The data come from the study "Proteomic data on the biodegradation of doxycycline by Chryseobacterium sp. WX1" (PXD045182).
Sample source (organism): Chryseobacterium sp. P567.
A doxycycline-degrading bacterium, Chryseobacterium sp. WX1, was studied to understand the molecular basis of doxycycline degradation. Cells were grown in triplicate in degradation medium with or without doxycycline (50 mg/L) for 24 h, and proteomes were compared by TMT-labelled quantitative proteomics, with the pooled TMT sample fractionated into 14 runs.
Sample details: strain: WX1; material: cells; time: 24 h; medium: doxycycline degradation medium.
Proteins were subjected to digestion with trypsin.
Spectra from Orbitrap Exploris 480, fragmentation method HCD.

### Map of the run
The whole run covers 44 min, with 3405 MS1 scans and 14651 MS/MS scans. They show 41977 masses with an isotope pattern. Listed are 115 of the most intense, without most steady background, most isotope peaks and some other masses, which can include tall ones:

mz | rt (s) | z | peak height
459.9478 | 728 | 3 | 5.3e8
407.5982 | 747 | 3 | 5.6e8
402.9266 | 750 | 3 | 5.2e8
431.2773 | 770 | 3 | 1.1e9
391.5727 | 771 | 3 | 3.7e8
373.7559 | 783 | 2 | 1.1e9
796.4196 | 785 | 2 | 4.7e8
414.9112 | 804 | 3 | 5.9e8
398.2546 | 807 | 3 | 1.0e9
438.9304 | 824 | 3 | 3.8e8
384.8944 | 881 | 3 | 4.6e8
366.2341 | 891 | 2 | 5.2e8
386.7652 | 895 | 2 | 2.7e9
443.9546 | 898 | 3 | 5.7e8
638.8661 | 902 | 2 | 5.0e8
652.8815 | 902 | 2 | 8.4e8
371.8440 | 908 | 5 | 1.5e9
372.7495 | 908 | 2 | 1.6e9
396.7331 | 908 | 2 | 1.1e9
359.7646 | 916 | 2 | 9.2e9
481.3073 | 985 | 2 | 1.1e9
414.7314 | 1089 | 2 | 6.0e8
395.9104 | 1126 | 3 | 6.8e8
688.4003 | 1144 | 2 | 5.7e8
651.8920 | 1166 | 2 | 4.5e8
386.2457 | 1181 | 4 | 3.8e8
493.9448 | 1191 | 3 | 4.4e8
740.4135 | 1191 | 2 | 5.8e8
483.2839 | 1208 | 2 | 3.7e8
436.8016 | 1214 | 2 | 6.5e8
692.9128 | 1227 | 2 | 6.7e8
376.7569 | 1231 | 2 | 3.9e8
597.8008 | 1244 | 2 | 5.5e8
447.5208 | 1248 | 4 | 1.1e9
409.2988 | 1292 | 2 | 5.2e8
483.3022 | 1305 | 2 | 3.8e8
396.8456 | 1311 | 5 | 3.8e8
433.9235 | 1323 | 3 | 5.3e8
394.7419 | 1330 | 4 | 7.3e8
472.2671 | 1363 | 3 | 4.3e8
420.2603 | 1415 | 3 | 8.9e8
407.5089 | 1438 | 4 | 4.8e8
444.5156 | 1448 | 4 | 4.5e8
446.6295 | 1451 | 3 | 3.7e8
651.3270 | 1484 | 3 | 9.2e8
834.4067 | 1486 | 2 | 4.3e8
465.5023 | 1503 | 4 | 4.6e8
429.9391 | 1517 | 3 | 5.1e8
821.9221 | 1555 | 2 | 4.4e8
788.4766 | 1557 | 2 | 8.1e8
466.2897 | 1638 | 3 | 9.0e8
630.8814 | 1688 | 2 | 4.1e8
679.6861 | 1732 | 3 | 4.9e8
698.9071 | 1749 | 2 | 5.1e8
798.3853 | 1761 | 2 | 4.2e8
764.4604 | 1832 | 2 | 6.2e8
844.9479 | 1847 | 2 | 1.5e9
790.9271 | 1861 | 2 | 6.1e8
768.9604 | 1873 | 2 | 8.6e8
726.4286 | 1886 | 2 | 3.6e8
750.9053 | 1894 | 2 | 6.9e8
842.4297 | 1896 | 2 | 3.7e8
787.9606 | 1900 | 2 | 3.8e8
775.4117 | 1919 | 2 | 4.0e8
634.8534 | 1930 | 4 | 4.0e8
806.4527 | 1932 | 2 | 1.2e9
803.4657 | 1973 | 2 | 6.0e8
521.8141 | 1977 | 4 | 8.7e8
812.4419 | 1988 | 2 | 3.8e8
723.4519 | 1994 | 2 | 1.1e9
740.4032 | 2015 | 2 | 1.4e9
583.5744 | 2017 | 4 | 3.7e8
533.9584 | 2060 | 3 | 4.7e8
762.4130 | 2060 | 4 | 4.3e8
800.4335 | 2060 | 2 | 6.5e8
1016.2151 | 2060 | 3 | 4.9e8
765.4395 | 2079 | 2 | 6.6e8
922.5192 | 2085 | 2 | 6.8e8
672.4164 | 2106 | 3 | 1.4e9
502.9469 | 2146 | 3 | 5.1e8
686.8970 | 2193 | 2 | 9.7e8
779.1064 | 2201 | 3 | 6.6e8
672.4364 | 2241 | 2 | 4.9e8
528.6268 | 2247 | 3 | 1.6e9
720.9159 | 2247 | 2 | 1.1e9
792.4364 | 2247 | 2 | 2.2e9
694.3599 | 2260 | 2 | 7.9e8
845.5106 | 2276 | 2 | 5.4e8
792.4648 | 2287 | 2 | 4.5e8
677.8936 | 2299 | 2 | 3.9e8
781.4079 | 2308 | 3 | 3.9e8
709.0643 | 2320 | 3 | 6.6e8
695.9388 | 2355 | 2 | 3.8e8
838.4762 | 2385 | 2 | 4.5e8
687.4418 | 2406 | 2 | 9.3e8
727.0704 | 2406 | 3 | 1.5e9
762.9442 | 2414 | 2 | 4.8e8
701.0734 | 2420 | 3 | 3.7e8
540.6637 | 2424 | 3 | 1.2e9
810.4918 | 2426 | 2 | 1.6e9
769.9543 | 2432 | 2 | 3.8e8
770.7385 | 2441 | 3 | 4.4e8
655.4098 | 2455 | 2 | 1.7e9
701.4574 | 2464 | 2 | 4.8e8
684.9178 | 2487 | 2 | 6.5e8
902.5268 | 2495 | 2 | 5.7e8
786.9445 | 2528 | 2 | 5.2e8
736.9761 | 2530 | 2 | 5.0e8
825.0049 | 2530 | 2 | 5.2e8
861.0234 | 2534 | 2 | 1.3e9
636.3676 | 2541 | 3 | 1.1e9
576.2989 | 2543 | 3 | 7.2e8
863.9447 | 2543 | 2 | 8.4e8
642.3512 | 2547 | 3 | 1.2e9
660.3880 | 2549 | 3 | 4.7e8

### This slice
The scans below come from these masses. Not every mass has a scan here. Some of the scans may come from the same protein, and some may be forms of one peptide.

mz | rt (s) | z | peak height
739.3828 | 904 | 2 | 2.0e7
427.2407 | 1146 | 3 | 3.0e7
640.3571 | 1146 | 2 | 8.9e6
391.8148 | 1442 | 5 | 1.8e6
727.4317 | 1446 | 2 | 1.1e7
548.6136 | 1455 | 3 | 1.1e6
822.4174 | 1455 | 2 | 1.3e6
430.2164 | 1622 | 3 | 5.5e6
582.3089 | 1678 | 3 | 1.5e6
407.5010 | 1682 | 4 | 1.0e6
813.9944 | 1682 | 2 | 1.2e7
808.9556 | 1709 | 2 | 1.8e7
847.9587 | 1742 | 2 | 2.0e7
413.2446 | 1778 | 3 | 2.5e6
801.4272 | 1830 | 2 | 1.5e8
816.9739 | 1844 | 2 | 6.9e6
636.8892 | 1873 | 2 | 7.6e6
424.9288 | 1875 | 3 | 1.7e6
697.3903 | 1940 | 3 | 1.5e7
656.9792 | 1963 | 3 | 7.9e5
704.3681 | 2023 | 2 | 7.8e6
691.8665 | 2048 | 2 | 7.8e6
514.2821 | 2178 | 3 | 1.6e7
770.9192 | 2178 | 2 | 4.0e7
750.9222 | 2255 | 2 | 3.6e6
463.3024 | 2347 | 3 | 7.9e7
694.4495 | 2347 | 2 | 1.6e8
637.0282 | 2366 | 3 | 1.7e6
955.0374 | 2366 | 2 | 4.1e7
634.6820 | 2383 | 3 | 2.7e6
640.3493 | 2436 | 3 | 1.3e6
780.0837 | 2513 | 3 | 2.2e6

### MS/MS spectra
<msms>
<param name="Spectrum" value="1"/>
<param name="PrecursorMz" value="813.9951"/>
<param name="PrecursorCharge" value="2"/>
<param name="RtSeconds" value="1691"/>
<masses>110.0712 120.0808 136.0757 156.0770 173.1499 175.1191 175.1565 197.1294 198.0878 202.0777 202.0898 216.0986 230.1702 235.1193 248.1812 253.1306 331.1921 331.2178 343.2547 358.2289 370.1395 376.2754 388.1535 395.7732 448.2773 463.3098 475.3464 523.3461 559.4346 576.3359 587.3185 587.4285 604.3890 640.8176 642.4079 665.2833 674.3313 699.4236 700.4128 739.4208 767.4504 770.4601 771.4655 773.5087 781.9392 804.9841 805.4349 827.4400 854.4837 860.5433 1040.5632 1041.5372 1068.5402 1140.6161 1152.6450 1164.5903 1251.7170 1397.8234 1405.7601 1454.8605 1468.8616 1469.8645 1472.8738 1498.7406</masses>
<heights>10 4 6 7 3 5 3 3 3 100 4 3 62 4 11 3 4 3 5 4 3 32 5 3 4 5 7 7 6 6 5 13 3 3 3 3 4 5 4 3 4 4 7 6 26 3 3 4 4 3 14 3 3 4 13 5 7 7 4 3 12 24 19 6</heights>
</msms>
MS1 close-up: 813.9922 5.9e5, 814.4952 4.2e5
Interpreted peaks: 230.1702 [tag ion], 376.2754 [y1], 1040.5632 [y6], 587.4285 [b1], 1152.6450 [b5], 1251.7170 [b6], 475.3464 [y2], 773.5087 [b2], 136.0757 [Imm-Y], 559.4346 [a1], 854.4837 [y5], 767.4504 [y4], 804.9841 [precursor-H2O++], 860.5433 [b3], 604.3890 [y3]
Call: (tmt)-K(tmt)WSYEVK(tmt)
Estimated probability: 0.99
From: ornithine aminotransferase (rocD, A0AAD0YWK2, Chryseobacterium indologenes)

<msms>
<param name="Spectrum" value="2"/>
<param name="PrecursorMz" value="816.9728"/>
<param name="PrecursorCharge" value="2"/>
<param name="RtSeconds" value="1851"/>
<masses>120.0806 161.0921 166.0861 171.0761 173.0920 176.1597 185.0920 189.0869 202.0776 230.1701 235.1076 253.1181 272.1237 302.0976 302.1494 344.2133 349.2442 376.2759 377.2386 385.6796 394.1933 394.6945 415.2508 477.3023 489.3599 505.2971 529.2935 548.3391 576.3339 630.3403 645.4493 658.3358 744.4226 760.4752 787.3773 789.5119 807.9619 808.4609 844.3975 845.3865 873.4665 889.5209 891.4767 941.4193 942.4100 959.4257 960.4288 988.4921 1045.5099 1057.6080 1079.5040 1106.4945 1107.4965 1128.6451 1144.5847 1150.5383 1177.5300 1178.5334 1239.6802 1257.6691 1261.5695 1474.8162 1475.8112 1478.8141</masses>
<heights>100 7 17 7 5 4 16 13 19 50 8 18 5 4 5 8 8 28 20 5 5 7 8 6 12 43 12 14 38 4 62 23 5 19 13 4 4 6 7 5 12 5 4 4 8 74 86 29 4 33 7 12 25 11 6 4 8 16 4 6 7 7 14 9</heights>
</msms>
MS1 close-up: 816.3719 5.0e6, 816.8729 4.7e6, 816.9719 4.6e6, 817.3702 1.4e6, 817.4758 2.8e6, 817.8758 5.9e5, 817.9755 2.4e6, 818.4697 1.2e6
Interpreted peaks: 120.0806 [Imm-F], 645.4493 [y4], 230.1701 [tag ion], 505.2971 [b2], 576.3339 [b3], 1057.6080 [y8], 988.4921 [b7], 376.2759 [y1], 377.2386 [b1], 760.4752 [y5], 548.3391 [a3], 489.3599 [y2], 873.4665 [b6], 1128.6451 [y9], 349.2442 [a1], 1257.6691 [b10], 1144.5847 [b9], 477.3023 [a2], 808.4609 [precursor-NH3++], 889.5209 [y6], 744.4226 [b5], 272.1237 [N(deam)GV internal], 807.9619 [precursor-H2O++], 302.0976 [EN(deam)G internal], 1045.5099 [b8]
Call: (tmt)-FQAPAEN(deam)GVIK(tmt)
Estimated probability: 0.99
From: YceI family protein (EU348_15375, A0A411DQ44, Chryseobacterium indologenes)

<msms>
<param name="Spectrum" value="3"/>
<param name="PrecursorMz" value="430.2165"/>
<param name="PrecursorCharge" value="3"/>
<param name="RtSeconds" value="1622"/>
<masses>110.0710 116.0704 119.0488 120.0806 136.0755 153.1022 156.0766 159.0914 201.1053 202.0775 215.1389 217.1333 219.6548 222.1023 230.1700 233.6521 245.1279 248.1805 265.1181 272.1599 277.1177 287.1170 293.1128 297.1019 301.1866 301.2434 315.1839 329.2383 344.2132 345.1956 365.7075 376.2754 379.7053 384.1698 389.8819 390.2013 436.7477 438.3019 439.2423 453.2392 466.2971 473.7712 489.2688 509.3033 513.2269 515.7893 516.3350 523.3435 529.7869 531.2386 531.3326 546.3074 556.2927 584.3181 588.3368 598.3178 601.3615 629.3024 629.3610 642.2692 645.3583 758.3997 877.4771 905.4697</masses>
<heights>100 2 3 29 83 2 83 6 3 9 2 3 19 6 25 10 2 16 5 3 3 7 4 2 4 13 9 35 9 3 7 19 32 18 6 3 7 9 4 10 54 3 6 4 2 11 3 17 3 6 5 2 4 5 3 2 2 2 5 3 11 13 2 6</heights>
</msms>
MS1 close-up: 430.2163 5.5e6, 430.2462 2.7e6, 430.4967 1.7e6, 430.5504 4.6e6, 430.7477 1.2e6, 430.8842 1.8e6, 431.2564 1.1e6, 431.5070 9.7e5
Interpreted peaks: 110.0710 [Imm-H], 156.0766 [y1], 136.0755 [Imm-Y], 466.2971 [b2], 329.2383 [b1], 379.7053 [b4++], 120.0806 [Imm-F], 230.1700 [tag ion], 384.1698 [y3], 758.3997 [b4], 301.2434 [a1], 233.6521 [b2++], 453.2392 [b5++], 438.3019 [a2], 315.1839 [b3++], 287.1170 [y2], 905.4697 [b5], 531.2386 [y4], 265.1181 [YE-CO internal], 629.3610 [b3], 293.1128 [YE internal], 642.2692 [y5-H2O], 217.1333 [FP-CO internal], 277.1177 [EF internal], 245.1279 [FP internal], 513.2269 [y4-H2O], 877.4771 [a5], 601.3615 [a3]
Call: (tmt)-VHYEFPMH
Estimated probability: 0.99
From: SRPBCC domain-containing protein (AOB46_20345, A0A0N0ZUK7, Chryseobacterium indologenes)

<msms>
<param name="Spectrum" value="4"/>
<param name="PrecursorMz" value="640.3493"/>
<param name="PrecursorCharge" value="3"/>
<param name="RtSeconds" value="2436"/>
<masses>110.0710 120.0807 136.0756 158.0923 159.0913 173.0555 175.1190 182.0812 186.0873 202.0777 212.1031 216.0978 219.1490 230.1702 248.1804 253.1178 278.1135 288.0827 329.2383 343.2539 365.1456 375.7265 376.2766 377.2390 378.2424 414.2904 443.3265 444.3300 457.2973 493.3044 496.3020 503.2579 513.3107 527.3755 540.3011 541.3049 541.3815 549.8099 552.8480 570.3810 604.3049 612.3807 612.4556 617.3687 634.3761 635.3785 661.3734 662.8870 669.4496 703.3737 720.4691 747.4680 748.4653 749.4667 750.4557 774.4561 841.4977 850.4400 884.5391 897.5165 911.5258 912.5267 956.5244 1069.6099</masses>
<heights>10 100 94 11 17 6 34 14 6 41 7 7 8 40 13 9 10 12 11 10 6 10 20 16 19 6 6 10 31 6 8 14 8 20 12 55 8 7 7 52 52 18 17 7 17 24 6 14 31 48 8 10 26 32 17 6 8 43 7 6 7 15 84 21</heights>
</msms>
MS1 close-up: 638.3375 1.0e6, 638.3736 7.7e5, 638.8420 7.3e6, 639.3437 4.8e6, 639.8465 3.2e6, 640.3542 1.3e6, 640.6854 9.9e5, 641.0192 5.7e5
Interpreted peaks: 120.0807 [Imm-F], 956.5244 [b7], 604.3049 [y5], 570.3810 [b3], 703.3737 [y6], 850.4400 [y7], 230.1702 [tag ion], 175.1190 [y1], 457.2973 [b2], 669.4496 [b4], 1069.6099 [b8], 503.2579 [y4], 288.0827 [GDD internal], 158.0923 [y1-NH3], 329.2383 [b1], 841.4977 [b6], 216.0978 [TN internal], 173.0555 [GD internal]
Call: (tmt)-VQLVGDDLFVTNVDR
Estimated probability: 0.99
From: Enolase (eno, A0AAD0YXQ1, Chryseobacterium indologenes)

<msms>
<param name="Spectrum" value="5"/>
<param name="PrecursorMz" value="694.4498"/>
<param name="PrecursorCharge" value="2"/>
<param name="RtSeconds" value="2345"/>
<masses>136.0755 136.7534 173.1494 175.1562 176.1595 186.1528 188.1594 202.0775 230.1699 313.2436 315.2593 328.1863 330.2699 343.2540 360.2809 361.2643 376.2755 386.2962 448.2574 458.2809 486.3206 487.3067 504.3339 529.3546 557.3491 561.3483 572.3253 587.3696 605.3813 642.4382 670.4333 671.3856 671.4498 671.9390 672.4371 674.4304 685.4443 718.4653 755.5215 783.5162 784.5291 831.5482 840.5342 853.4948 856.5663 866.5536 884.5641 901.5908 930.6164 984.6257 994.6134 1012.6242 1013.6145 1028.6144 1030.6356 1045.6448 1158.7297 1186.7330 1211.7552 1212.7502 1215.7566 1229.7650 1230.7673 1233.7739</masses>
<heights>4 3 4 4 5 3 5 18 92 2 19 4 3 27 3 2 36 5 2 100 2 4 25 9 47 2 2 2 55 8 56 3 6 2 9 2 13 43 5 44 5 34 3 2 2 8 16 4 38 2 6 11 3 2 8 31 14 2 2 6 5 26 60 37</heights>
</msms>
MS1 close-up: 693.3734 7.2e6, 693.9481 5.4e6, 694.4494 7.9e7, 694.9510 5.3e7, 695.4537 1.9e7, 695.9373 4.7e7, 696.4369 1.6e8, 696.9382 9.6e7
Interpreted peaks: 458.2809 [b2], 230.1699 [tag ion], 670.4333 [b4], 605.3813 [y3], 557.3491 [b3], 783.5162 [b5], 718.4653 [y4], 930.6164 [y6], 376.2755 [y1], 831.5482 [y5], 1045.6448 [y7], 343.2540 [b1], 504.3339 [y2], 315.2593 [a1], 884.5641 [b6], 685.4443 [precursor-H2O++], 1012.6242 [b7], 529.3546 [a3], 642.4382 [a4], 866.5536 [b6-H2O], 994.6134 [b7-H2O], 755.5215 [a5], 328.1863 [DVL internal], 487.3067 [y2-NH3], 1028.6144 [y7-NH3], 984.6257 [a7], 856.5663 [a6], 486.3206 [y2-H2O], 587.3696 [y3-H2O]
Call: (tmt)-LDVLLTQK(tmt)
Estimated probability: 0.98
From: DUF4254 domain-containing protein (EU348_19860, A0A411DSK4, Chryseobacterium indologenes)

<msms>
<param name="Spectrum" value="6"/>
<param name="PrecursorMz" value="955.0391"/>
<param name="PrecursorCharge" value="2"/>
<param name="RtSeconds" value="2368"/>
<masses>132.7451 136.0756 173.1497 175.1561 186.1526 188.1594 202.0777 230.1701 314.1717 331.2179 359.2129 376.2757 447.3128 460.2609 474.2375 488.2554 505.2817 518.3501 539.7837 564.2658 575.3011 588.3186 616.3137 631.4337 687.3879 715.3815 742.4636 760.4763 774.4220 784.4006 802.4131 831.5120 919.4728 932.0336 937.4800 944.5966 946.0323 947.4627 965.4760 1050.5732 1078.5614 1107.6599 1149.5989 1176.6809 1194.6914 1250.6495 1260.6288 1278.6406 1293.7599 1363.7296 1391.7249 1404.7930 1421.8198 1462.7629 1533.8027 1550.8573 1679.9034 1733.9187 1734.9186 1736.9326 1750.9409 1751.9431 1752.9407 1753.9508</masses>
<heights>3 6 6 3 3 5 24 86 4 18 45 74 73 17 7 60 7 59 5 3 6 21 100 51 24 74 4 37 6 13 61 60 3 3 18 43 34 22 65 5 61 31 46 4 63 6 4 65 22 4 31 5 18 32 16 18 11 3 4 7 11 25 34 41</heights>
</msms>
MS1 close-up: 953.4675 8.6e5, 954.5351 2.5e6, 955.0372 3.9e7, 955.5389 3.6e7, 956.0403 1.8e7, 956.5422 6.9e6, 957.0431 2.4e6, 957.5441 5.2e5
Interpreted peaks: 616.3137 [b3], 230.1701 [tag ion], 376.2757 [y1], 715.3815 [b4], 447.3128 [y2], 1278.6406 [b9], 965.4760 [b6], 1194.6914 [y9], 1078.5614 [b7], 802.4131 [b5], 488.2554 [b2], 831.5120 [y6], 518.3501 [y3], 631.4337 [y4], 1149.5989 [b8], 359.2129 [b1], 944.5966 [y7], 760.4763 [y5], 946.0323 [precursor-H2O++], 1462.7629 [b11], 1391.7249 [b10], 1107.6599 [y8], 687.3879 [a4], 1293.7599 [y10], 947.4627 [b6-H2O], 588.3186 [a3], 1550.8573 [y12], 331.2179 [a1], 937.4800 [a6], 1421.8198 [y11], 460.2609 [a2], 1533.8027 [b12], 784.4006 [b5-H2O], 1250.6495 [a9], 136.0756 [Imm-Y], 774.4220 [a5], 1050.5732 [a7], 1404.7930 [y11-NH3], 742.4636 [y5-H2O], 314.1717 [LAE internal], 1176.6809 [y9-H2O], 1363.7296 [a10], 1260.6288 [b9-H2O]
Call: (tmt)-EEQVSYLAELAAK(tmt)
Estimated probability: 0.99
From: Enolase (eno, A0AAD0YXQ1, Chryseobacterium indologenes)

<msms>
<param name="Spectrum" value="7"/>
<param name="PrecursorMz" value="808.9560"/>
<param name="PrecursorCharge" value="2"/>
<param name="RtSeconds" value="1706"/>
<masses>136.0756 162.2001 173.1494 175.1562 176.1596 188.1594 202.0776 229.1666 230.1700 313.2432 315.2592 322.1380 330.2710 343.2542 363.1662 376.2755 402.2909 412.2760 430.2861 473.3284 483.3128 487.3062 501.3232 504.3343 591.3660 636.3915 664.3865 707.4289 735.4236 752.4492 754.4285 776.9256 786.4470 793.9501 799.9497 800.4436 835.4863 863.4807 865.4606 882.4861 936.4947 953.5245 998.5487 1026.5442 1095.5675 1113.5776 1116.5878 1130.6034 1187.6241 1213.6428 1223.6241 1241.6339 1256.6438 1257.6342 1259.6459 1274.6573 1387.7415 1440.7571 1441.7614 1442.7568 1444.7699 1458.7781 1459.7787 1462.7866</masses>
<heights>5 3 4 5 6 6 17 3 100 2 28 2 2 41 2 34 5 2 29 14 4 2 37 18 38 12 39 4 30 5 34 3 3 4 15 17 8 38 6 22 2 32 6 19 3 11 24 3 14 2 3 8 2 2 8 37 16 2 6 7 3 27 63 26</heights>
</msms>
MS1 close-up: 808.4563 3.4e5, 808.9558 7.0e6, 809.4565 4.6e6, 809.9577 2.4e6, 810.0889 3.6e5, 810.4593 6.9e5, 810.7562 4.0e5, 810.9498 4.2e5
Interpreted peaks: 230.1700 [tag ion], 343.2542 [b1], 664.3865 [b4], 863.4807 [b6], 591.3660 [y3], 1274.6573 [y9], 501.3232 [b3], 754.4285 [y4], 376.2755 [y1], 953.5245 [y6], 735.4236 [b5], 430.2861 [b2], 315.2592 [a1], 1116.5878 [y7], 882.4861 [y5], 1026.5442 [b7], 504.3343 [y2], 800.4436 [precursor-NH3++], 799.9497 [precursor-H2O++], 1187.6241 [y8], 473.3284 [a3], 636.3915 [a4], 1113.5776 [b8], 1241.6339 [b9], 835.4863 [a6], 865.4606 [y5-NH3], 998.5487 [a7], 136.0756 [Imm-Y], 402.2909 [a2], 707.4289 [a5], 483.3128 [b3-H2O], 1223.6241 [b9-H2O], 1095.5675 [b8-H2O], 363.1662 [YAQ internal], 487.3062 [y2-NH3], 1257.6342 [y9-NH3], 412.2760 [b2-H2O], 1213.6428 [a9], 1256.6438 [y9-H2O], 322.1380 [SAY internal], 936.4947 [y6-NH3]
Call: (tmt)-LSAYAQYSQK(tmt)
Estimated probability: 0.99
From: TonB-dependent receptor (EU348_11260, A0A411DN59, Chryseobacterium indologenes)

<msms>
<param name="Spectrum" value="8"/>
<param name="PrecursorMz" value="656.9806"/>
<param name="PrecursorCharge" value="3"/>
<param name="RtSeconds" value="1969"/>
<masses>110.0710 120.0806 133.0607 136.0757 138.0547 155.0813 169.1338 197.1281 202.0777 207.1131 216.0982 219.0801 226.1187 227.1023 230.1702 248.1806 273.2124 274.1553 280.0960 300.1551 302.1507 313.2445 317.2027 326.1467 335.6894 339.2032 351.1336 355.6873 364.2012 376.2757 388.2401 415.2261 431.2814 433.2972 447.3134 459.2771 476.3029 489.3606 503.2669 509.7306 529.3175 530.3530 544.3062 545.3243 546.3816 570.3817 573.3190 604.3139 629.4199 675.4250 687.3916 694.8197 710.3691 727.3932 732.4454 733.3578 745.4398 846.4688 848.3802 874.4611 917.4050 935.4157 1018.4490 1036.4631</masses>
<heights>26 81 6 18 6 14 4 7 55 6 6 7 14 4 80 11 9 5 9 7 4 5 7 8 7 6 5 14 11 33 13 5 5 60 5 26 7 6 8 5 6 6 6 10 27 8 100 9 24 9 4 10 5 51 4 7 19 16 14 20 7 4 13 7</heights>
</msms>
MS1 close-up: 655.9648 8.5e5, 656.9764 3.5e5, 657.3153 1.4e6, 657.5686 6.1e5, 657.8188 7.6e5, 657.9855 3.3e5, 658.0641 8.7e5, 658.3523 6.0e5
Interpreted peaks: 230.1702 [tag ion], 848.3802 [b6], 1018.4490 [b8-H2O], 280.0960 [y2], 604.3139 [b4], 503.2669 [b3], 1036.4631 [b8], 917.4050 [b7-H2O], 317.2027 [b1], 733.3578 [b5], 216.0982 [y2-CH4SO], 133.0607 [y1], 351.1336 [y3], 935.4157 [b7]
Call: (tmt)-SGETEDSTIADLAVAM(ox)N
Estimated probability: 0.90
From: a variant or close relative of Enolase (eno, A0AAD0YXQ1, Chryseobacterium indologenes)

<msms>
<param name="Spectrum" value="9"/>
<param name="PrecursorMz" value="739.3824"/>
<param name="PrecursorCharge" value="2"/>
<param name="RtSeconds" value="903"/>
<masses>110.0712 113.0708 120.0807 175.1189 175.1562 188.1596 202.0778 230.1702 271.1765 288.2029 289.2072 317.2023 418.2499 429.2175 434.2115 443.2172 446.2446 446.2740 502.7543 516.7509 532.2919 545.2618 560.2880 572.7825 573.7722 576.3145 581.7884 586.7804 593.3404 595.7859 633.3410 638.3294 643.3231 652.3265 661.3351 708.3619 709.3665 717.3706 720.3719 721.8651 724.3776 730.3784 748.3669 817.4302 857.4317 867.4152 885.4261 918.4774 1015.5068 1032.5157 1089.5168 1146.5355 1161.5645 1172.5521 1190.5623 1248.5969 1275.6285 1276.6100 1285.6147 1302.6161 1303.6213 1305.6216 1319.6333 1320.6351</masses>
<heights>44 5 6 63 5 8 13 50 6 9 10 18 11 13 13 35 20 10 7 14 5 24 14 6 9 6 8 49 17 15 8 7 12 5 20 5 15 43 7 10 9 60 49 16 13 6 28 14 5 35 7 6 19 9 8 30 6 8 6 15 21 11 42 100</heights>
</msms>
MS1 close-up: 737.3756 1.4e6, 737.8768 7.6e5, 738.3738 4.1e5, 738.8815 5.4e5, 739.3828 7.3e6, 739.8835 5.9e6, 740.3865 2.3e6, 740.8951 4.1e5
Interpreted peaks: 175.1189 [y1], 730.3784 [precursor-H2O++], 230.1702 [tag ion], 586.7804 [b9-H2O++], 748.3669 [b5], 110.0712 [Imm-H], 443.2172 [b6++], 1032.5157 [y9], 885.4261 [b6], 545.2618 [b8++], 661.3351 [b4], 446.2446 [b2], 1161.5645 [y10], 317.2023 [b1], 593.3404 [y5], 817.4302 [y7], 595.7859 [b9++], 918.4774 [y8], 516.7509 [b7++], 560.2880 [b3], 857.4317 [a6], 434.2115 [b6-H2O++], 643.3231 [b4-H2O], 418.2499 [a2], 289.2072 [a1], 446.2740 [y4], 288.2029 [y2], 1172.5521 [b9-H2O], 633.3410 [a4], 1190.5623 [b9], 720.3719 [a5], 1089.5168 [b8], 271.1765 [y2-NH3], 576.3145 [y5-NH3], 867.4152 [b6-H2O], 120.0807 [Imm-F], 652.3265 [b10++], 532.2919 [a3]
Call: (tmt)-SENTSHFGTIR
Estimated probability: 0.99
From: YceI family protein (EU348_15375, A0A411DQ44, Chryseobacterium indologenes)

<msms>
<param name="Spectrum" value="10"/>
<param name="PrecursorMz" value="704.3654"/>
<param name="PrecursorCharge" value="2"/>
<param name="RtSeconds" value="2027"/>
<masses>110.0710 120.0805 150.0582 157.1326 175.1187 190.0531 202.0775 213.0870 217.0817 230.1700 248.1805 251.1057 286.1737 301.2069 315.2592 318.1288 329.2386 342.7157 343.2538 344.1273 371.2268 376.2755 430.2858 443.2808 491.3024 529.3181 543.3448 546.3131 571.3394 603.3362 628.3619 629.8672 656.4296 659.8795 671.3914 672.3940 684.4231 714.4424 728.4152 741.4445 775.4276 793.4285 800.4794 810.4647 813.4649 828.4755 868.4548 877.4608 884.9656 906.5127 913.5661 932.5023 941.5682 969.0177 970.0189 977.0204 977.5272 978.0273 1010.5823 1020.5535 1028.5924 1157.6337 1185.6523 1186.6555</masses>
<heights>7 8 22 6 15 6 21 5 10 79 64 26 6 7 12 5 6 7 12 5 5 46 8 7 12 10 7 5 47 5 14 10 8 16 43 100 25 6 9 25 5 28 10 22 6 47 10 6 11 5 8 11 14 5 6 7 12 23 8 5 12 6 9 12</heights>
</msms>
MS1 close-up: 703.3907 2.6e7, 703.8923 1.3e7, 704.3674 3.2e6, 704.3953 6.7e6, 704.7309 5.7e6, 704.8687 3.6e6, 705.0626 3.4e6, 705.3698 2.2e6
Interpreted peaks: 230.1700 [tag ion], 571.3394 [b3], 828.4755 [b6], 251.1057 [y2], 684.4231 [b4], 741.4445 [b5], 150.0582 [y1], 810.4647 [b6-H2O], 941.5682 [b7], 1028.5924 [b8], 800.4794 [a6], 1010.5823 [b8-H2O], 913.5661 [a7], 656.4296 [a4], 543.3448 [a3], 443.2808 [b2], 1157.6337 [b9], 329.2386 [b1], 318.1288 [SET internal], 371.2268 [IGSL internal]
Call: (tmt)-VNQIGSLSETM
Estimated probability: 0.90
From: Enolase (eno, A0AAD0YXQ1, Chryseobacterium indologenes)

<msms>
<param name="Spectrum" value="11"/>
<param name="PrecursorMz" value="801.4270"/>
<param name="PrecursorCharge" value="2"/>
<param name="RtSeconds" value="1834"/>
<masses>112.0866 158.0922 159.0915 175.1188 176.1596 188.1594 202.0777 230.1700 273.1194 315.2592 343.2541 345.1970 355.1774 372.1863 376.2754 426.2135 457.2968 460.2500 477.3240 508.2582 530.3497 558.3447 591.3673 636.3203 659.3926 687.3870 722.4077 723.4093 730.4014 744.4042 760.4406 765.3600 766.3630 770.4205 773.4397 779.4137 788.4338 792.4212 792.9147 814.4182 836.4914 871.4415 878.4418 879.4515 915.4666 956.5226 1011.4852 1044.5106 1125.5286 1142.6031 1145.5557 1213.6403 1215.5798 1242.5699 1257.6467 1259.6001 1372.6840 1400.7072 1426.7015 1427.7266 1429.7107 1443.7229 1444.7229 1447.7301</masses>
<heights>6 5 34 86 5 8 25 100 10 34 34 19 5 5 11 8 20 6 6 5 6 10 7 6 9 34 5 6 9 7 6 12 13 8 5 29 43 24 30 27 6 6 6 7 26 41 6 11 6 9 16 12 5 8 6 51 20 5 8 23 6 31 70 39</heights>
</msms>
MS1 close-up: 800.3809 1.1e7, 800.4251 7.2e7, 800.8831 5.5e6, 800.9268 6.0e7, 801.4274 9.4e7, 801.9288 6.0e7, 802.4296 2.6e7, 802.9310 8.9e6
Interpreted peaks: 230.1700 [tag ion], 175.1188 [y1], 1259.6001 [y11], 788.4338 [b5], 956.5226 [b7], 343.2541 [b1], 687.3870 [b4], 315.2592 [a1], 159.0915 [Imm-W], 792.9147 [precursor-NH3++], 814.4182 [y7], 915.4666 [y8], 792.4212 [precursor-H2O++], 1427.7266 [b11], 457.2968 [b2], 1145.5557 [y10], 1213.6403 [b9], 1044.5106 [y9], 558.3447 [b3], 273.1194 [y2-NH3], 1142.6031 [b8], 659.3926 [a4], 426.2135 [PAWA internal], 770.4205 [b5-H2O], 1242.5699 [y11-NH3], 460.2500 [y4], 760.4406 [a5], 112.0866 [Imm-R-NH3], 530.3497 [a3], 158.0922 [y1-NH3], 372.1863 [y3-NH3], 355.1774 [PAW internal]
Call: (tmt)-INTETPAWAVDR
Estimated probability: 0.99
From: DUF4254 domain-containing protein (EU348_19860, A0A411DSK4, Chryseobacterium indologenes)

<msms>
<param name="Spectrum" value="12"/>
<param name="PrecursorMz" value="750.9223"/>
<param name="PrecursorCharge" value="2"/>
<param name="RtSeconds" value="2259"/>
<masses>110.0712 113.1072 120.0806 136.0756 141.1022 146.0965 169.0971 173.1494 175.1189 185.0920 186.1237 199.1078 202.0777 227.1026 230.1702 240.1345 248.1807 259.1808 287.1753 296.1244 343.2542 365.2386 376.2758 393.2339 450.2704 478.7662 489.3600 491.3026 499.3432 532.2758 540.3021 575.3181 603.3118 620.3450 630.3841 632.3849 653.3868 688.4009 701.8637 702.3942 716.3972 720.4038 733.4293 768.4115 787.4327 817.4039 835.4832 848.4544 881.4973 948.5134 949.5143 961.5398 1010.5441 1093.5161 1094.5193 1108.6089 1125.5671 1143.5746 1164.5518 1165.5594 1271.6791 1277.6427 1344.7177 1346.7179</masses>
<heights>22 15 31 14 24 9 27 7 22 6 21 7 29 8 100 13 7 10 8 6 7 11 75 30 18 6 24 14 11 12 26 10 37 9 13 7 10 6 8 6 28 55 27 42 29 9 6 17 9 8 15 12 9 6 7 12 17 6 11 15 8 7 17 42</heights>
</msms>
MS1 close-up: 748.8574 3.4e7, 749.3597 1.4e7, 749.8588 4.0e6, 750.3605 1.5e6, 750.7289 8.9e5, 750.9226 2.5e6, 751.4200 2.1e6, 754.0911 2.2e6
Interpreted peaks: 230.1702 [tag ion], 376.2758 [y1], 768.4115 [b4], 120.0806 [Imm-F], 393.2339 [b1], 716.3972 [y4-NH3], 733.4293 [y4], 540.3021 [b2], 1125.5671 [b7], 848.4544 [y5], 491.3026 [y2], 136.0756 [Imm-Y], 1108.6089 [y7], 961.5398 [y6], 365.2386 [a1], 653.3868 [b3], 620.3450 [y3], 1010.5441 [b6], 881.4973 [b5]
Call: (tmt)-YFIDLEDK(tmt)
Estimated probability: 0.99
From: ornithine aminotransferase (rocD, A0AAD0YWK2, Chryseobacterium indologenes)

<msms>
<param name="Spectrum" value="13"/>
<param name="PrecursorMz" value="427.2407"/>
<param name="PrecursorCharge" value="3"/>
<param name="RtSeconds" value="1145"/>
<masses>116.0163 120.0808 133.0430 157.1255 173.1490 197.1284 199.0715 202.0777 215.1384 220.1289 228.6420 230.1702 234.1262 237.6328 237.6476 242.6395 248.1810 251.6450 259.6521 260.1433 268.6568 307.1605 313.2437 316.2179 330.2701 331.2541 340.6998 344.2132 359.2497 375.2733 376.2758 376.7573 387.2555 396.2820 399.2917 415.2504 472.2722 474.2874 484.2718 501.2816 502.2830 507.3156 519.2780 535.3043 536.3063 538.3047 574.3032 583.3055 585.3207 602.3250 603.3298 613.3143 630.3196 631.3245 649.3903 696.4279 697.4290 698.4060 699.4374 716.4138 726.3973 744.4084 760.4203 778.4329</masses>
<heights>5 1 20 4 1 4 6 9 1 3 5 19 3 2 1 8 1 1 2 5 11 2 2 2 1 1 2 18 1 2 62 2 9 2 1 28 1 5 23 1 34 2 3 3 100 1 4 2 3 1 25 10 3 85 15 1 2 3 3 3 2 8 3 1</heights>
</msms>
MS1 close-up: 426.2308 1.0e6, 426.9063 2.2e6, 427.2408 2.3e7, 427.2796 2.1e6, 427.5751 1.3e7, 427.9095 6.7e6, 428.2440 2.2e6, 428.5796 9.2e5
Interpreted peaks: 536.3063 [y2], 631.3245 [b4], 376.2758 [y1], 502.2830 [b3], 415.2504 [b2], 603.3298 [a4], 484.2718 [b3-H2O], 133.0430 [Imm-C(cam)], 230.1702 [tag ion], 344.2132 [b1], 649.3903 [y3], 268.6568 [y2++], 613.3143 [b4-H2O], 387.2555 [a2], 744.4084 [b5], 260.1433 [y2-NH3++], 474.2874 [a3], 519.2780 [y2-NH3], 716.4138 [a5], 760.4203 [y4-H2O], 316.2179 [a1], 726.3973 [b5-H2O], 778.4329 [y4], 359.2497 [y1-NH3]
Call: (tmt)-NASELC(cam)K(tmt)
Estimated probability: 0.99
From: ornithine aminotransferase (rocD, A0AAD0YWK2, Chryseobacterium indologenes)

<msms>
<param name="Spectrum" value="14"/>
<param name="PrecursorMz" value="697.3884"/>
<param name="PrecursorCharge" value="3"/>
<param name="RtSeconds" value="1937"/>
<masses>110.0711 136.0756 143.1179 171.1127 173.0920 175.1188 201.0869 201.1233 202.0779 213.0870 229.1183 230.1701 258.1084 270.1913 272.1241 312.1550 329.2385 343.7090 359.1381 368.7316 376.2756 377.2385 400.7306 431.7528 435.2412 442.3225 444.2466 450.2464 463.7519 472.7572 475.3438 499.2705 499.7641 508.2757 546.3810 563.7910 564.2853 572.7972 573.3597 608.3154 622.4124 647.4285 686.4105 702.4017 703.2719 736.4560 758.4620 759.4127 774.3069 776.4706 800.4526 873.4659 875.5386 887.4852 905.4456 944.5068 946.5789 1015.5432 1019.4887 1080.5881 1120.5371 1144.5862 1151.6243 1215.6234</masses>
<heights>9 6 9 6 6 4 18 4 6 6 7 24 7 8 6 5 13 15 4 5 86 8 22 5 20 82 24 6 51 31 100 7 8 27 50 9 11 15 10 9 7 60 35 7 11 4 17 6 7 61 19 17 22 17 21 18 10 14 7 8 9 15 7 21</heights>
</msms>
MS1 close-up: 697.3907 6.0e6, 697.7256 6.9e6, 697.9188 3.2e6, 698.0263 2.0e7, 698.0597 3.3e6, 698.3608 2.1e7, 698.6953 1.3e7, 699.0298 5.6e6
Interpreted peaks: 475.3438 [y2], 376.2756 [y1], 442.3225 [b2], 776.4706 [y5], 647.4285 [y4], 546.3810 [y3], 686.4105 [b4], 230.1701 [tag ion], 875.5386 [y6], 1215.6234 [b10], 800.4526 [b5], 201.0869 [AE internal], 944.5068 [b7], 887.4852 [b6], 758.4620 [y5-H2O], 1144.5862 [b9], 1015.5432 [b8], 329.2385 [b1], 946.5789 [y7], 143.1179 [AV-CO internal], 1080.5881 [b9-CH4SO], 258.1084 [GAE internal], 1151.6243 [b10-CH4SO], 622.4124 [b4-CH4SO], 229.1183 [VE internal], 171.1127 [AV internal], 173.0920 [TA internal], 272.1241 [AEA internal], 359.1381 [PM(ox)N internal], 736.4560 [b5-CH4SO], 201.1233 [VE-CO internal]
Call: (tmt)-VLPM(ox)NSGAEAVETAVK(tmt)
Estimated probability: 0.99
From: ornithine aminotransferase (rocD, A0AAD0YWK2, Chryseobacterium indologenes)
Apparently also in the isolation window: (tmt)-FPVEGNVTNPNNEYIR, 3+, precursor 698.03. Ions: 175.1188 [y1], 573.3597 [b3], 702.4017 [b4], 873.4659 [b6], 905.4456 [y7], 1019.4887 [y8], 1120.5371 [y9]

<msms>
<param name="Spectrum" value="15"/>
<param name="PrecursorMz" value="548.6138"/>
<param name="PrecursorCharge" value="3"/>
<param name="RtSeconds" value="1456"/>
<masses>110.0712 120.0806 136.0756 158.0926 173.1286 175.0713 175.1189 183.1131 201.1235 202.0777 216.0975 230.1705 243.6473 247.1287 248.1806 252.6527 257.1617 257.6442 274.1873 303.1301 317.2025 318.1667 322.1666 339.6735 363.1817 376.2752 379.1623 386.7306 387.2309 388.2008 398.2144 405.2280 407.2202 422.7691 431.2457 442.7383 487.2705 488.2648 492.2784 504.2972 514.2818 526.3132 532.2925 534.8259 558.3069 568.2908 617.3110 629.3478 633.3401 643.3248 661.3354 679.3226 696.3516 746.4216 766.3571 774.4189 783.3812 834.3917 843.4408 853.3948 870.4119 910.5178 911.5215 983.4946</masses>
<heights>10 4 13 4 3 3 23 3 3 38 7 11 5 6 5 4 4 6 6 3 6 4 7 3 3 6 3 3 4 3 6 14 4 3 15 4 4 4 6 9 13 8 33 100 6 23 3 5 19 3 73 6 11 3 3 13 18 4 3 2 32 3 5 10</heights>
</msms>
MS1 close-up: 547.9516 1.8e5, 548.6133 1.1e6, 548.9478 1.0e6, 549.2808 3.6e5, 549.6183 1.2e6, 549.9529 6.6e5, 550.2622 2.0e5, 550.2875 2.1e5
Interpreted peaks: 661.3354 [b4], 532.2925 [b3], 870.4119 [y7], 175.1189 [y1], 568.2908 [y4], 633.3401 [a4], 783.3812 [y6], 431.2457 [b2], 405.2280 [y3], 136.0756 [Imm-Y], 774.4189 [b5], 514.2818 [b3-H2O], 696.3516 [y5], 230.1705 [tag ion], 983.4946 [y8], 504.2972 [a3], 216.0975 [NT internal], 317.2025 [b1], 274.1873 [y2], 679.3226 [y5-NH3], 257.1617 [y2-NH3], 158.0926 [y1-NH3], 643.3248 [b4-H2O], 843.4408 [b6-H2O], 201.1235 [LS internal], 379.1623 [SQY internal], 388.2008 [y3-NH3], 766.3571 [y6-NH3], 303.1301 [SSQ internal], 175.0713 [SS internal], 746.4216 [a5], 183.1131 [LS-H2O internal], 173.1286 [LS-CO internal], 853.3948 [y7-NH3]
Call: (tmt)-SNTELSSQYMVR
Estimated probability: 0.99
From: TonB-dependent receptor (EU348_11260, A0A411DN59, Chryseobacterium indologenes)

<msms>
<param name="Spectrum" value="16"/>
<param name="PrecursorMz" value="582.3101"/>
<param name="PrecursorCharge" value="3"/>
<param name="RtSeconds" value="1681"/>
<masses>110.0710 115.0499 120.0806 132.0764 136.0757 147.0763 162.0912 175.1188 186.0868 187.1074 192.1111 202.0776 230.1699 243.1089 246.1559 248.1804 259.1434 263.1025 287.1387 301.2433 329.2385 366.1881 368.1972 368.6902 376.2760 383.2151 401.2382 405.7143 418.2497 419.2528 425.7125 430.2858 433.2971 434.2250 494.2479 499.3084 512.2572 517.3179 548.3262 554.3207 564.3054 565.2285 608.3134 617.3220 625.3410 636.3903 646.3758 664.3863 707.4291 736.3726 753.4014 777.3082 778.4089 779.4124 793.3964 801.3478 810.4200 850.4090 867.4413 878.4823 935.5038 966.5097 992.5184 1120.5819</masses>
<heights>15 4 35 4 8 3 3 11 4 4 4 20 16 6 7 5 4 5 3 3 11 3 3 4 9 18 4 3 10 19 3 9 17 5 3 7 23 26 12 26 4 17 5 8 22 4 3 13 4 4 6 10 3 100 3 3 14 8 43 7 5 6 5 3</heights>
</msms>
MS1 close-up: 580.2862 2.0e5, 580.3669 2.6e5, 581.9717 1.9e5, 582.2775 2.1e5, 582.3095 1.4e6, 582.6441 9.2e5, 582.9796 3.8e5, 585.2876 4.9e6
Interpreted peaks: 779.4124 [b5], 867.4413 [y8], 120.0806 [Imm-F], 517.3179 [b3], 512.2572 [y4], 625.3410 [y5], 383.2151 [y3], 230.1699 [tag ion], 110.0710 [Imm-H], 810.4200 [y7], 664.3863 [b4], 175.1188 [y1], 329.2385 [b1], 430.2858 [b2], 850.4090 [y8-NH3], 499.3084 [b3-H2O], 246.1559 [y2], 878.4823 [b6], 753.4014 [y6], 966.5097 [y9], 243.1089 [GGQ internal], 992.5184 [b8], 935.5038 [b7], 434.2250 [y8++], 608.3134 [y5-NH3], 263.1025 [FD internal], 186.0868 [GQ internal], 115.0499 [GG internal], 192.1111 [y3++], 636.3903 [a4], 368.6902 [y6-NH3++], 736.3726 [y6-NH3], 301.2433 [a1], 368.1972 [y6-H2O++], 1120.5819 [b9], 793.3964 [y7-NH3], 405.7143 [y7++], 646.3758 [b4-H2O], 366.1881 [y3-NH3], 494.2479 [y4-H2O], 425.7125 [y8-NH3++]
Call: (tmt)-VTSFDVGGQIEHAR
Estimated probability: 0.99
From: TonB-dependent receptor (EU348_11260, A0A411DN59, Chryseobacterium indologenes)

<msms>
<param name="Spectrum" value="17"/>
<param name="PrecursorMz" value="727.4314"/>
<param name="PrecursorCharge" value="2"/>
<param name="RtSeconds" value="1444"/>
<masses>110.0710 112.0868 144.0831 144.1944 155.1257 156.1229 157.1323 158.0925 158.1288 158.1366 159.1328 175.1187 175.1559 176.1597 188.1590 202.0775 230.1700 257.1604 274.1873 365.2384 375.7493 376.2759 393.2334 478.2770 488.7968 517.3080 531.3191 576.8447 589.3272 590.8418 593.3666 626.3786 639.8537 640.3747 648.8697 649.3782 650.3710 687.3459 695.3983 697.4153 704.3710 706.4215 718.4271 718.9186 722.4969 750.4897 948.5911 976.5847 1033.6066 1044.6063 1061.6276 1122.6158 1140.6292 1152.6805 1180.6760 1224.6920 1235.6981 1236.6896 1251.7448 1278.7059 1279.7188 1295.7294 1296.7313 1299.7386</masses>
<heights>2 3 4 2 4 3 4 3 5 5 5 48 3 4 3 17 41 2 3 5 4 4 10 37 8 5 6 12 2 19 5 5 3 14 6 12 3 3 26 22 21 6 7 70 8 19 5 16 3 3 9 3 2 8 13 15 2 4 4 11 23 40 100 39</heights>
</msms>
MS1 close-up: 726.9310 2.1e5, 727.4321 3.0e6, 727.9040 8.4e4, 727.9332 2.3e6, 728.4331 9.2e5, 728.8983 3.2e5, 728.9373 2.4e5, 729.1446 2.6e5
Interpreted peaks: 718.9186 [precursor-NH3++], 175.1187 [y1], 230.1700 [tag ion], 478.2770 [y4], 704.3710 [y6], 590.8418 [b6++], 750.4897 [b2], 976.5847 [b4], 640.3747 [b7++], 1180.6760 [b6], 393.2334 [b1], 1061.6276 [y7], 722.4969 [a2], 488.7968 [b4++], 1152.6805 [a6], 718.4271 [precursor-H2O++], 531.3191 [y7++], 948.5911 [a4], 517.3080 [b5++], 365.2384 [a1], 1044.6063 [y7-NH3], 158.0925 [y1-NH3], 274.1873 [y2], 687.3459 [y6-NH3], 1033.6066 [b5], 112.0868 [Imm-R-NH3], 257.1604 [y2-NH3]
Call: (tmt)-YK(tmt)PEGFVR
Estimated probability: 0.98
From: SRPBCC domain-containing protein (AOB46_20345, A0A0N0ZUK7, Chryseobacterium indologenes)

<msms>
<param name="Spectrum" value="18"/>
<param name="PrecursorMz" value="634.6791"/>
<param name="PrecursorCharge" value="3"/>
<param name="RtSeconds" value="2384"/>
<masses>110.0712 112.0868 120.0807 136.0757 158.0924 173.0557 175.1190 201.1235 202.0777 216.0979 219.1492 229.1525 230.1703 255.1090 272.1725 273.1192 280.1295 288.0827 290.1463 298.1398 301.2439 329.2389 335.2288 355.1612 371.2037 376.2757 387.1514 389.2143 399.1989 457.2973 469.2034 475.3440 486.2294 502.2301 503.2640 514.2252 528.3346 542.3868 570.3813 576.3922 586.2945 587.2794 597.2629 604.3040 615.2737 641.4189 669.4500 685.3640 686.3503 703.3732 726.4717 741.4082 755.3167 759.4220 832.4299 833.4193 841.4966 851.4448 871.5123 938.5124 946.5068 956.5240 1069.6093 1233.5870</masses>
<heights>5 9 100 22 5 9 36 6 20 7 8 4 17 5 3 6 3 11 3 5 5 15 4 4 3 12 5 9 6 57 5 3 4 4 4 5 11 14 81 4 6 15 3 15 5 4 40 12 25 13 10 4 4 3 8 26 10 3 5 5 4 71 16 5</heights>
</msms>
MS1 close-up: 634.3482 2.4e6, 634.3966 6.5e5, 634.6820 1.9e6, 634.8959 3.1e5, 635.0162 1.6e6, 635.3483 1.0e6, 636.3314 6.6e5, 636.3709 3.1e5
Interpreted peaks: none made
Call: no confident match

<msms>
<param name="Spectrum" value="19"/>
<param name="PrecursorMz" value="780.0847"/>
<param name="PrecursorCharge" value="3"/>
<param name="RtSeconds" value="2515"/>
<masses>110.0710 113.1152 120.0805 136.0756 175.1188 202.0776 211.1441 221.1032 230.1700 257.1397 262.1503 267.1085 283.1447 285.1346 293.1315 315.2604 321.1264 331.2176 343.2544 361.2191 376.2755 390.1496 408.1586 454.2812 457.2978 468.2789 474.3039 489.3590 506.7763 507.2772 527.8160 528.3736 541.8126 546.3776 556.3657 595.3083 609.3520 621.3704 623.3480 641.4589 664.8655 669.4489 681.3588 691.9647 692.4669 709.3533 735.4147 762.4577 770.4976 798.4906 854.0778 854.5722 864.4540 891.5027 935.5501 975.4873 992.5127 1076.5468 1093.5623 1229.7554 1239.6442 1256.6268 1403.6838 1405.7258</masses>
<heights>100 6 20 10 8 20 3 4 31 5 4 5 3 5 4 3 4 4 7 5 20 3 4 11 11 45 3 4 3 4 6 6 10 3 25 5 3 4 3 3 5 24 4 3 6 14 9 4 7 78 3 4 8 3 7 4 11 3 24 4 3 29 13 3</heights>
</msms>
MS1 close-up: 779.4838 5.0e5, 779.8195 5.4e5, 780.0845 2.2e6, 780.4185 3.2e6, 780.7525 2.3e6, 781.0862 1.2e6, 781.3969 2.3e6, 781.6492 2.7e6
Interpreted peaks: 110.0710 [Imm-H], 798.4906 [b5], 468.2789 [b6++], 230.1700 [tag ion], 1256.6268 [y10], 556.3657 [b3], 1093.5623 [y9], 669.4489 [b4], 120.0805 [Imm-F], 1403.6838 [y11], 992.5127 [y8], 457.2978 [b2], 541.8126 [b7++], 136.0756 [Imm-Y], 735.4147 [y6], 175.1188 [y1], 864.4540 [y7], 770.4976 [a5], 343.2544 [b1], 935.5501 [b6], 528.3736 [a3], 267.1085 [EH internal], 257.1397 [HF-CO internal], 285.1346 [HF internal], 664.8655 [b9-H2O++], 361.2191 [y3], 262.1503 [y2], 975.4873 [y8-NH3], 621.3704 [y5], 474.3039 [y4], 623.3480 [b8++], 641.4589 [a4], 315.2604 [a1]
Call: (tmt)-INVLEHFYTQENFLVSR
Estimated probability: 0.99
From: NUDIX hydrolase (EU348_21205, A0A411DT71, Chryseobacterium indologenes)

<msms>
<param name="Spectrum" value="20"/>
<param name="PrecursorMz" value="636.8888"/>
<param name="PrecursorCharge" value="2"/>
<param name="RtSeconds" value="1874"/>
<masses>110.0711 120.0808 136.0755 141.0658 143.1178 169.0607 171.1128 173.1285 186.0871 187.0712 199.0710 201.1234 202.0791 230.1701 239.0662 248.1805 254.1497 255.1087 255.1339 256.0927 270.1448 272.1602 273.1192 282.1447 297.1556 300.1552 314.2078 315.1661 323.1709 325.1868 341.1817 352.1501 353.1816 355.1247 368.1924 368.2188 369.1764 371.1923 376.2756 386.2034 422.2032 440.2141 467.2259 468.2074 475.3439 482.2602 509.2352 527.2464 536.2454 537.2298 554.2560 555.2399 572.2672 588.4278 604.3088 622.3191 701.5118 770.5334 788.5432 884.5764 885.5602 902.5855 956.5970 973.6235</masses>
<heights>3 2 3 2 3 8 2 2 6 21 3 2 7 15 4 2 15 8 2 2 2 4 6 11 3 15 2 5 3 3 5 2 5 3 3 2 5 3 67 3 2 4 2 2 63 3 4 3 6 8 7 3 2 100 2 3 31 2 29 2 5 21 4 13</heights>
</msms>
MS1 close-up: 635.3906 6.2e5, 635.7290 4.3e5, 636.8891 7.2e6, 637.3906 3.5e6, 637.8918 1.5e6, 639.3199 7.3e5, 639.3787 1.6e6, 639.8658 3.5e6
Interpreted peaks: 588.4278 [y3], 376.2756 [y1], 475.3439 [y2], 701.5118 [y4], 788.5432 [y5], 902.5855 [y6], 187.0712 [b2], 230.1701 [tag ion], 300.1552 [b3], 973.6235 [y7], 282.1447 [b3-H2O], 169.0607 [b2-H2O], 255.1087 [ANS-H2O internal], 554.2560 [b6-H2O], 273.1192 [ANS internal], 186.0871 [AN internal], 353.1816 [b4-H2O], 885.5602 [y6-NH3], 315.1661 [NSI internal], 272.1602 [a3], 956.5970 [y7-NH3], 555.2399 [b6-NH3], 143.1178 [GI-CO internal], 371.1923 [b4], 297.1556 [NSI-H2O internal], 386.2034 [IANS internal], 201.1234 [SI internal], 884.5764 [y6-H2O], 770.5334 [y5-H2O], 171.1128 [GI internal], 468.2074 [b5-NH3], 572.2672 [b6], 173.1285 [SI-CO internal], 467.2259 [b5-H2O], 314.2078 [SIL internal]
Call: EGIANSILVK(tmt)
Estimated probability: 0.99
From: Enolase (eno, A0AAD0YXQ1, Chryseobacterium indologenes)

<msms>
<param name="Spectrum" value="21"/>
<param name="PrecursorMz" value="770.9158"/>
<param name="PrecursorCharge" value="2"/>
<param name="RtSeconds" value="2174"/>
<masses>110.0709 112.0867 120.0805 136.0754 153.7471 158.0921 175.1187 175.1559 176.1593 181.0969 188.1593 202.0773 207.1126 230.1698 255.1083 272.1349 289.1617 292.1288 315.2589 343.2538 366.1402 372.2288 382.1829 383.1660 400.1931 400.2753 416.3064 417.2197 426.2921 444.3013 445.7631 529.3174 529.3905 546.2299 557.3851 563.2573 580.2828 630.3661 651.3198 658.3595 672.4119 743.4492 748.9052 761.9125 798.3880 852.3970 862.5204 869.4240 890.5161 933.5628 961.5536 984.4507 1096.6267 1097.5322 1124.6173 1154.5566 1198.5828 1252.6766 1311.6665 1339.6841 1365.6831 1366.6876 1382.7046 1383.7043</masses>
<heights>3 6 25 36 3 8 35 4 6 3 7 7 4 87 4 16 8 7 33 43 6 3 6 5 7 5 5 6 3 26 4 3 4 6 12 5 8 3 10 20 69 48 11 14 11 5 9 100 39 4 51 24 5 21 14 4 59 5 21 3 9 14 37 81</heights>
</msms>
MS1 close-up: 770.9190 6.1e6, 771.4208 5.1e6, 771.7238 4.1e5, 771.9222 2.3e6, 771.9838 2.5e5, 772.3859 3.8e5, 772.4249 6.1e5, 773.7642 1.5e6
Interpreted peaks: 869.4240 [y7], 230.1698 [tag ion], 672.4119 [b4], 1198.5828 [y10], 961.5536 [b7], 743.4492 [b5], 343.2538 [b1], 890.5161 [b6], 136.0754 [Imm-Y], 175.1187 [y1], 315.2589 [a1], 444.3013 [b2], 120.0805 [Imm-F], 984.4507 [y8], 1097.5322 [y9], 272.1349 [y2-NH3], 1124.6173 [b8], 761.9125 [precursor-H2O++], 557.3851 [b3], 798.3880 [y6], 651.3198 [y5], 862.5204 [a6], 158.0921 [y1-NH3], 580.2828 [y4], 289.1617 [y2], 400.1931 [y3-NH3], 292.1288 [YQ internal], 112.0867 [Imm-R-NH3], 417.2197 [y3], 563.2573 [y4-NH3], 416.3064 [a2], 1252.6766 [b9], 1096.6267 [a8], 852.3970 [y7-NH3], 529.3905 [a3], 933.5628 [a7], 426.2921 [b2-H2O]
Call: (tmt)-LTLDAFAYQNR
Estimated probability: 0.99
From: TonB-dependent receptor (EU348_11260, A0A411DN59, Chryseobacterium indologenes)

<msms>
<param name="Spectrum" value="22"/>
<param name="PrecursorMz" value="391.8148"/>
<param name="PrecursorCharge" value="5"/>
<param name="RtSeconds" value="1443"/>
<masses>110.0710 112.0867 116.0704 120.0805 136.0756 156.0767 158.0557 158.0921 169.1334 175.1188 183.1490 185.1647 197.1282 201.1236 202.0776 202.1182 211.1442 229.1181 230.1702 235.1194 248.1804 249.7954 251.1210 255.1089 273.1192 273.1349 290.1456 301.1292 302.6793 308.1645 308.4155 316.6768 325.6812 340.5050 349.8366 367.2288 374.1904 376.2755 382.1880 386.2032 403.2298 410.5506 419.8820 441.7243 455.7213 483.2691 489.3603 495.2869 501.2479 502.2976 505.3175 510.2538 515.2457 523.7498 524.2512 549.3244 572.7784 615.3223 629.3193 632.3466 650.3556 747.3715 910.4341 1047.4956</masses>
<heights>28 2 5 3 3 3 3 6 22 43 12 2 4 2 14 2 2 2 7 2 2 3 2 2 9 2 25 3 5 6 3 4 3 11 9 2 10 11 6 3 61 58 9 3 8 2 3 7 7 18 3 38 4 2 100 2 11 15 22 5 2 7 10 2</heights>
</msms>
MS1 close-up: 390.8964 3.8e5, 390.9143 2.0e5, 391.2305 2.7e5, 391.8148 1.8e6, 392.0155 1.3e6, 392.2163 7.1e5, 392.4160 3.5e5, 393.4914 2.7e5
Interpreted peaks: 524.2512 [b7++], 403.2298 [y3], 175.1188 [y1], 110.0710 [Imm-H], 290.1456 [y2], 169.1334 [PV-CO internal], 629.3193 [b9++], 502.2976 [y4], 183.1490 [PL-CO internal], 572.7784 [b8++], 374.1904 [b5++], 910.4341 [b6], 349.8366 [b7+++], 273.1192 [y2-NH3], 419.8820 [b9+++], 455.7213 [b6++], 495.2869 [b3], 747.3715 [b5], 230.1702 [tag ion], 382.1880 [b8+++], 158.0921 [y1-NH3], 632.3466 [b4], 316.6768 [b4++], 197.1282 [PV internal], 515.2457 [b7-H2O++], 301.1292 [YH internal], 386.2032 [y3-NH3], 249.7954 [b5+++], 136.0756 [Imm-Y], 211.1442 [PL internal], 1047.4956 [b7], 112.0867 [Imm-R-NH3], 202.1182 [y3++], 273.1349 [YH-CO internal], 229.1181 [LD internal], 367.2288 [b1], 235.1194 [HP internal], 201.1236 [LD-CO internal]
Call: (tmt)-HGAHN(deam)YHPLPVVLDR
Estimated probability: 0.99
From: ornithine aminotransferase (rocD, A0AAD0YWK2, Chryseobacterium indologenes)

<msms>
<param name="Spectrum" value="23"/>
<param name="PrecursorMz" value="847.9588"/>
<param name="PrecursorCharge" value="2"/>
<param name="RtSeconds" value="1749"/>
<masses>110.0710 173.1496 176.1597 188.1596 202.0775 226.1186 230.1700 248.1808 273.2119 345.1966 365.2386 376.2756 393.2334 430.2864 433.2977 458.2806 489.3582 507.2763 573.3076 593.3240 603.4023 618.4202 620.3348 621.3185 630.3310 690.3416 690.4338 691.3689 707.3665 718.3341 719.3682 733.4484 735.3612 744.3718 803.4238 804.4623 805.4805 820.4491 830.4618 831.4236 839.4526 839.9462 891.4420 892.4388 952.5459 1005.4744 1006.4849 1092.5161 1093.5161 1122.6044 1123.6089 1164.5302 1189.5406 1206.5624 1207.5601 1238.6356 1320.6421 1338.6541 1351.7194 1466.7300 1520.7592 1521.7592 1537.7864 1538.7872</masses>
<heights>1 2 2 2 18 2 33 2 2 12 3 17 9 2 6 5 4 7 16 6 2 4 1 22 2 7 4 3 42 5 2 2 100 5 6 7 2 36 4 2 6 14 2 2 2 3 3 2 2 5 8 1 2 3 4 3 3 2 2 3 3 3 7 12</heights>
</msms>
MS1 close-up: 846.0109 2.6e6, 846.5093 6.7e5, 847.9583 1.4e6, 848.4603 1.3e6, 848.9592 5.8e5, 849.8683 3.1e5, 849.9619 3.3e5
Interpreted peaks: 230.1700 [tag ion], 376.2756 [y1], 573.3076 [b3], 345.1966 [b1], 839.4526 [precursor-NH3++], 458.2806 [b2], 1122.6044 [y8], 744.3718 [b5], 489.3582 [y2], 690.4338 [y4], 1006.4849 [b7 13C], 1005.4744 [b7], 1206.5624 [b9], 630.3310 [b4], 430.2864 [a2], 603.4023 [y3], 1093.5161 [b8 13C], 1092.5161 [b8], 891.4420 [b6], 1189.5406 [b9-NH3]
Call: (tmt)-DLDGNFNSNIK(tmt)
Estimated probability: 0.99
From: TonB-dependent receptor (EU348_11260, A0A411DN59, Chryseobacterium indologenes)

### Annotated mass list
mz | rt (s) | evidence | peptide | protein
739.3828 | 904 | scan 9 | (tmt)-SENTSHFGTIR | YceI family protein (A0A411DQ44)
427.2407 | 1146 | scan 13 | (tmt)-NASELC(cam)K(tmt) | rocD
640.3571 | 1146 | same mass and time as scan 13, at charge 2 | (tmt)-NASELC(cam)K(tmt) | rocD
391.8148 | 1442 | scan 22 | (tmt)-HGAHN(deam)YHPLPVVLDR | rocD
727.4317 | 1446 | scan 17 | (tmt)-YK(tmt)PEGFVR | SRPBCC domain-containing protein (A0A0N0ZUK7)
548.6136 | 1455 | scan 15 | (tmt)-SNTELSSQYMVR | TonB-dependent receptor (A0A411DN59)
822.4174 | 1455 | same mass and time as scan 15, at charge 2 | (tmt)-SNTELSSQYMVR | TonB-dependent receptor (A0A411DN59)
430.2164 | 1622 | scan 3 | (tmt)-VHYEFPMH | SRPBCC domain-containing protein (A0A0N0ZUK7)
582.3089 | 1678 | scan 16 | (tmt)-VTSFDVGGQIEHAR | TonB-dependent receptor (A0A411DN59)
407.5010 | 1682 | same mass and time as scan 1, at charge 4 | (tmt)-K(tmt)WSYEVK(tmt) | rocD
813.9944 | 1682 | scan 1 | (tmt)-K(tmt)WSYEVK(tmt) | rocD
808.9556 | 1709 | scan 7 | (tmt)-LSAYAQYSQK(tmt) | TonB-dependent receptor (A0A411DN59)
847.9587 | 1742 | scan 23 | (tmt)-DLDGNFNSNIK(tmt) | TonB-dependent receptor (A0A411DN59)
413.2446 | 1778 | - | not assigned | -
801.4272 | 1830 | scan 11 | (tmt)-INTETPAWAVDR | DUF4254 domain-containing protein (A0A411DSK4)
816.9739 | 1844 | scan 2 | (tmt)-FQAPAEN(deam)GVIK(tmt) | YceI family protein (A0A411DQ44)
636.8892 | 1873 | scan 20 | EGIANSILVK(tmt) | eno
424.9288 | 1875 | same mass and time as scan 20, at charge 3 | EGIANSILVK(tmt) | eno
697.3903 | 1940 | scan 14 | (tmt)-VLPM(ox)NSGAEAVETAVK(tmt) | rocD
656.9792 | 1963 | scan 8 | (tmt)-SGETEDSTIADLAVAM(ox)N | a variant or close relative of eno
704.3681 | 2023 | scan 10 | (tmt)-VNQIGSLSETM | eno
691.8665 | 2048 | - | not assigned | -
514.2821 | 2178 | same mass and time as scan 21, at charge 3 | (tmt)-LTLDAFAYQNR | TonB-dependent receptor (A0A411DN59)
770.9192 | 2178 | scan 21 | (tmt)-LTLDAFAYQNR | TonB-dependent receptor (A0A411DN59)
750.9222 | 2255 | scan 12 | (tmt)-YFIDLEDK(tmt) | rocD
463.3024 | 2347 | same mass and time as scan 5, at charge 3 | (tmt)-LDVLLTQK(tmt) | DUF4254 domain-containing protein (A0A411DSK4)
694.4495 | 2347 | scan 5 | (tmt)-LDVLLTQK(tmt) | DUF4254 domain-containing protein (A0A411DSK4)
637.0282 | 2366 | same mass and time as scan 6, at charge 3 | (tmt)-EEQVSYLAELAAK(tmt) | eno
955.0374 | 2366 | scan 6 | (tmt)-EEQVSYLAELAAK(tmt) | eno
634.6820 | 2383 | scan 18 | not assigned | -
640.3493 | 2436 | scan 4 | (tmt)-VQLVGDDLFVTNVDR | eno
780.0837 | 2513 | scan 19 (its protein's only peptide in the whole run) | (tmt)-INVLEHFYTQENFLVSR | NUDIX hydrolase (A0A411DT71) (rests on one peptide)

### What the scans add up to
- Scans 1, 12, 13, 14 and 22: 5 peptides of ornithine aminotransferase (rocD, A0AAD0YWK2, Chryseobacterium indologenes). These scans cover residues 12-34, 106-121, 125-131 and 220-226 of its 416 residues.
- Scans 2 and 9: 2 peptides of YceI family protein (EU348_15375, A0A411DQ44, Chryseobacterium indologenes). These scans cover residues 63-73 and 194-204 of its 219 residues.
- Scans 3 and 17: 2 peptides of SRPBCC domain-containing protein (AOB46_20345, A0A0N0ZUK7, Chryseobacterium indologenes). These scans cover residues 6-13 and 61-68 of its 128 residues.
- Scans 4, 6, 8, 10 and 20: 5 peptides of Enolase (eno, A0AAD0YXQ1, Chryseobacterium indologenes) or of its close relatives.
- Scans 5 and 11: 2 peptides of DUF4254 domain-containing protein (EU348_19860, A0A411DSK4, Chryseobacterium indologenes). These scans cover residues 108-119 and 151-158 of its 204 residues.
- Scans 7, 15, 16, 21 and 23: 5 peptides of TonB-dependent receptor (EU348_11260, A0A411DN59, Chryseobacterium indologenes). These scans cover residues 81-92, 293-303, 327-340, 425-434 and 497-507 of its 745 residues.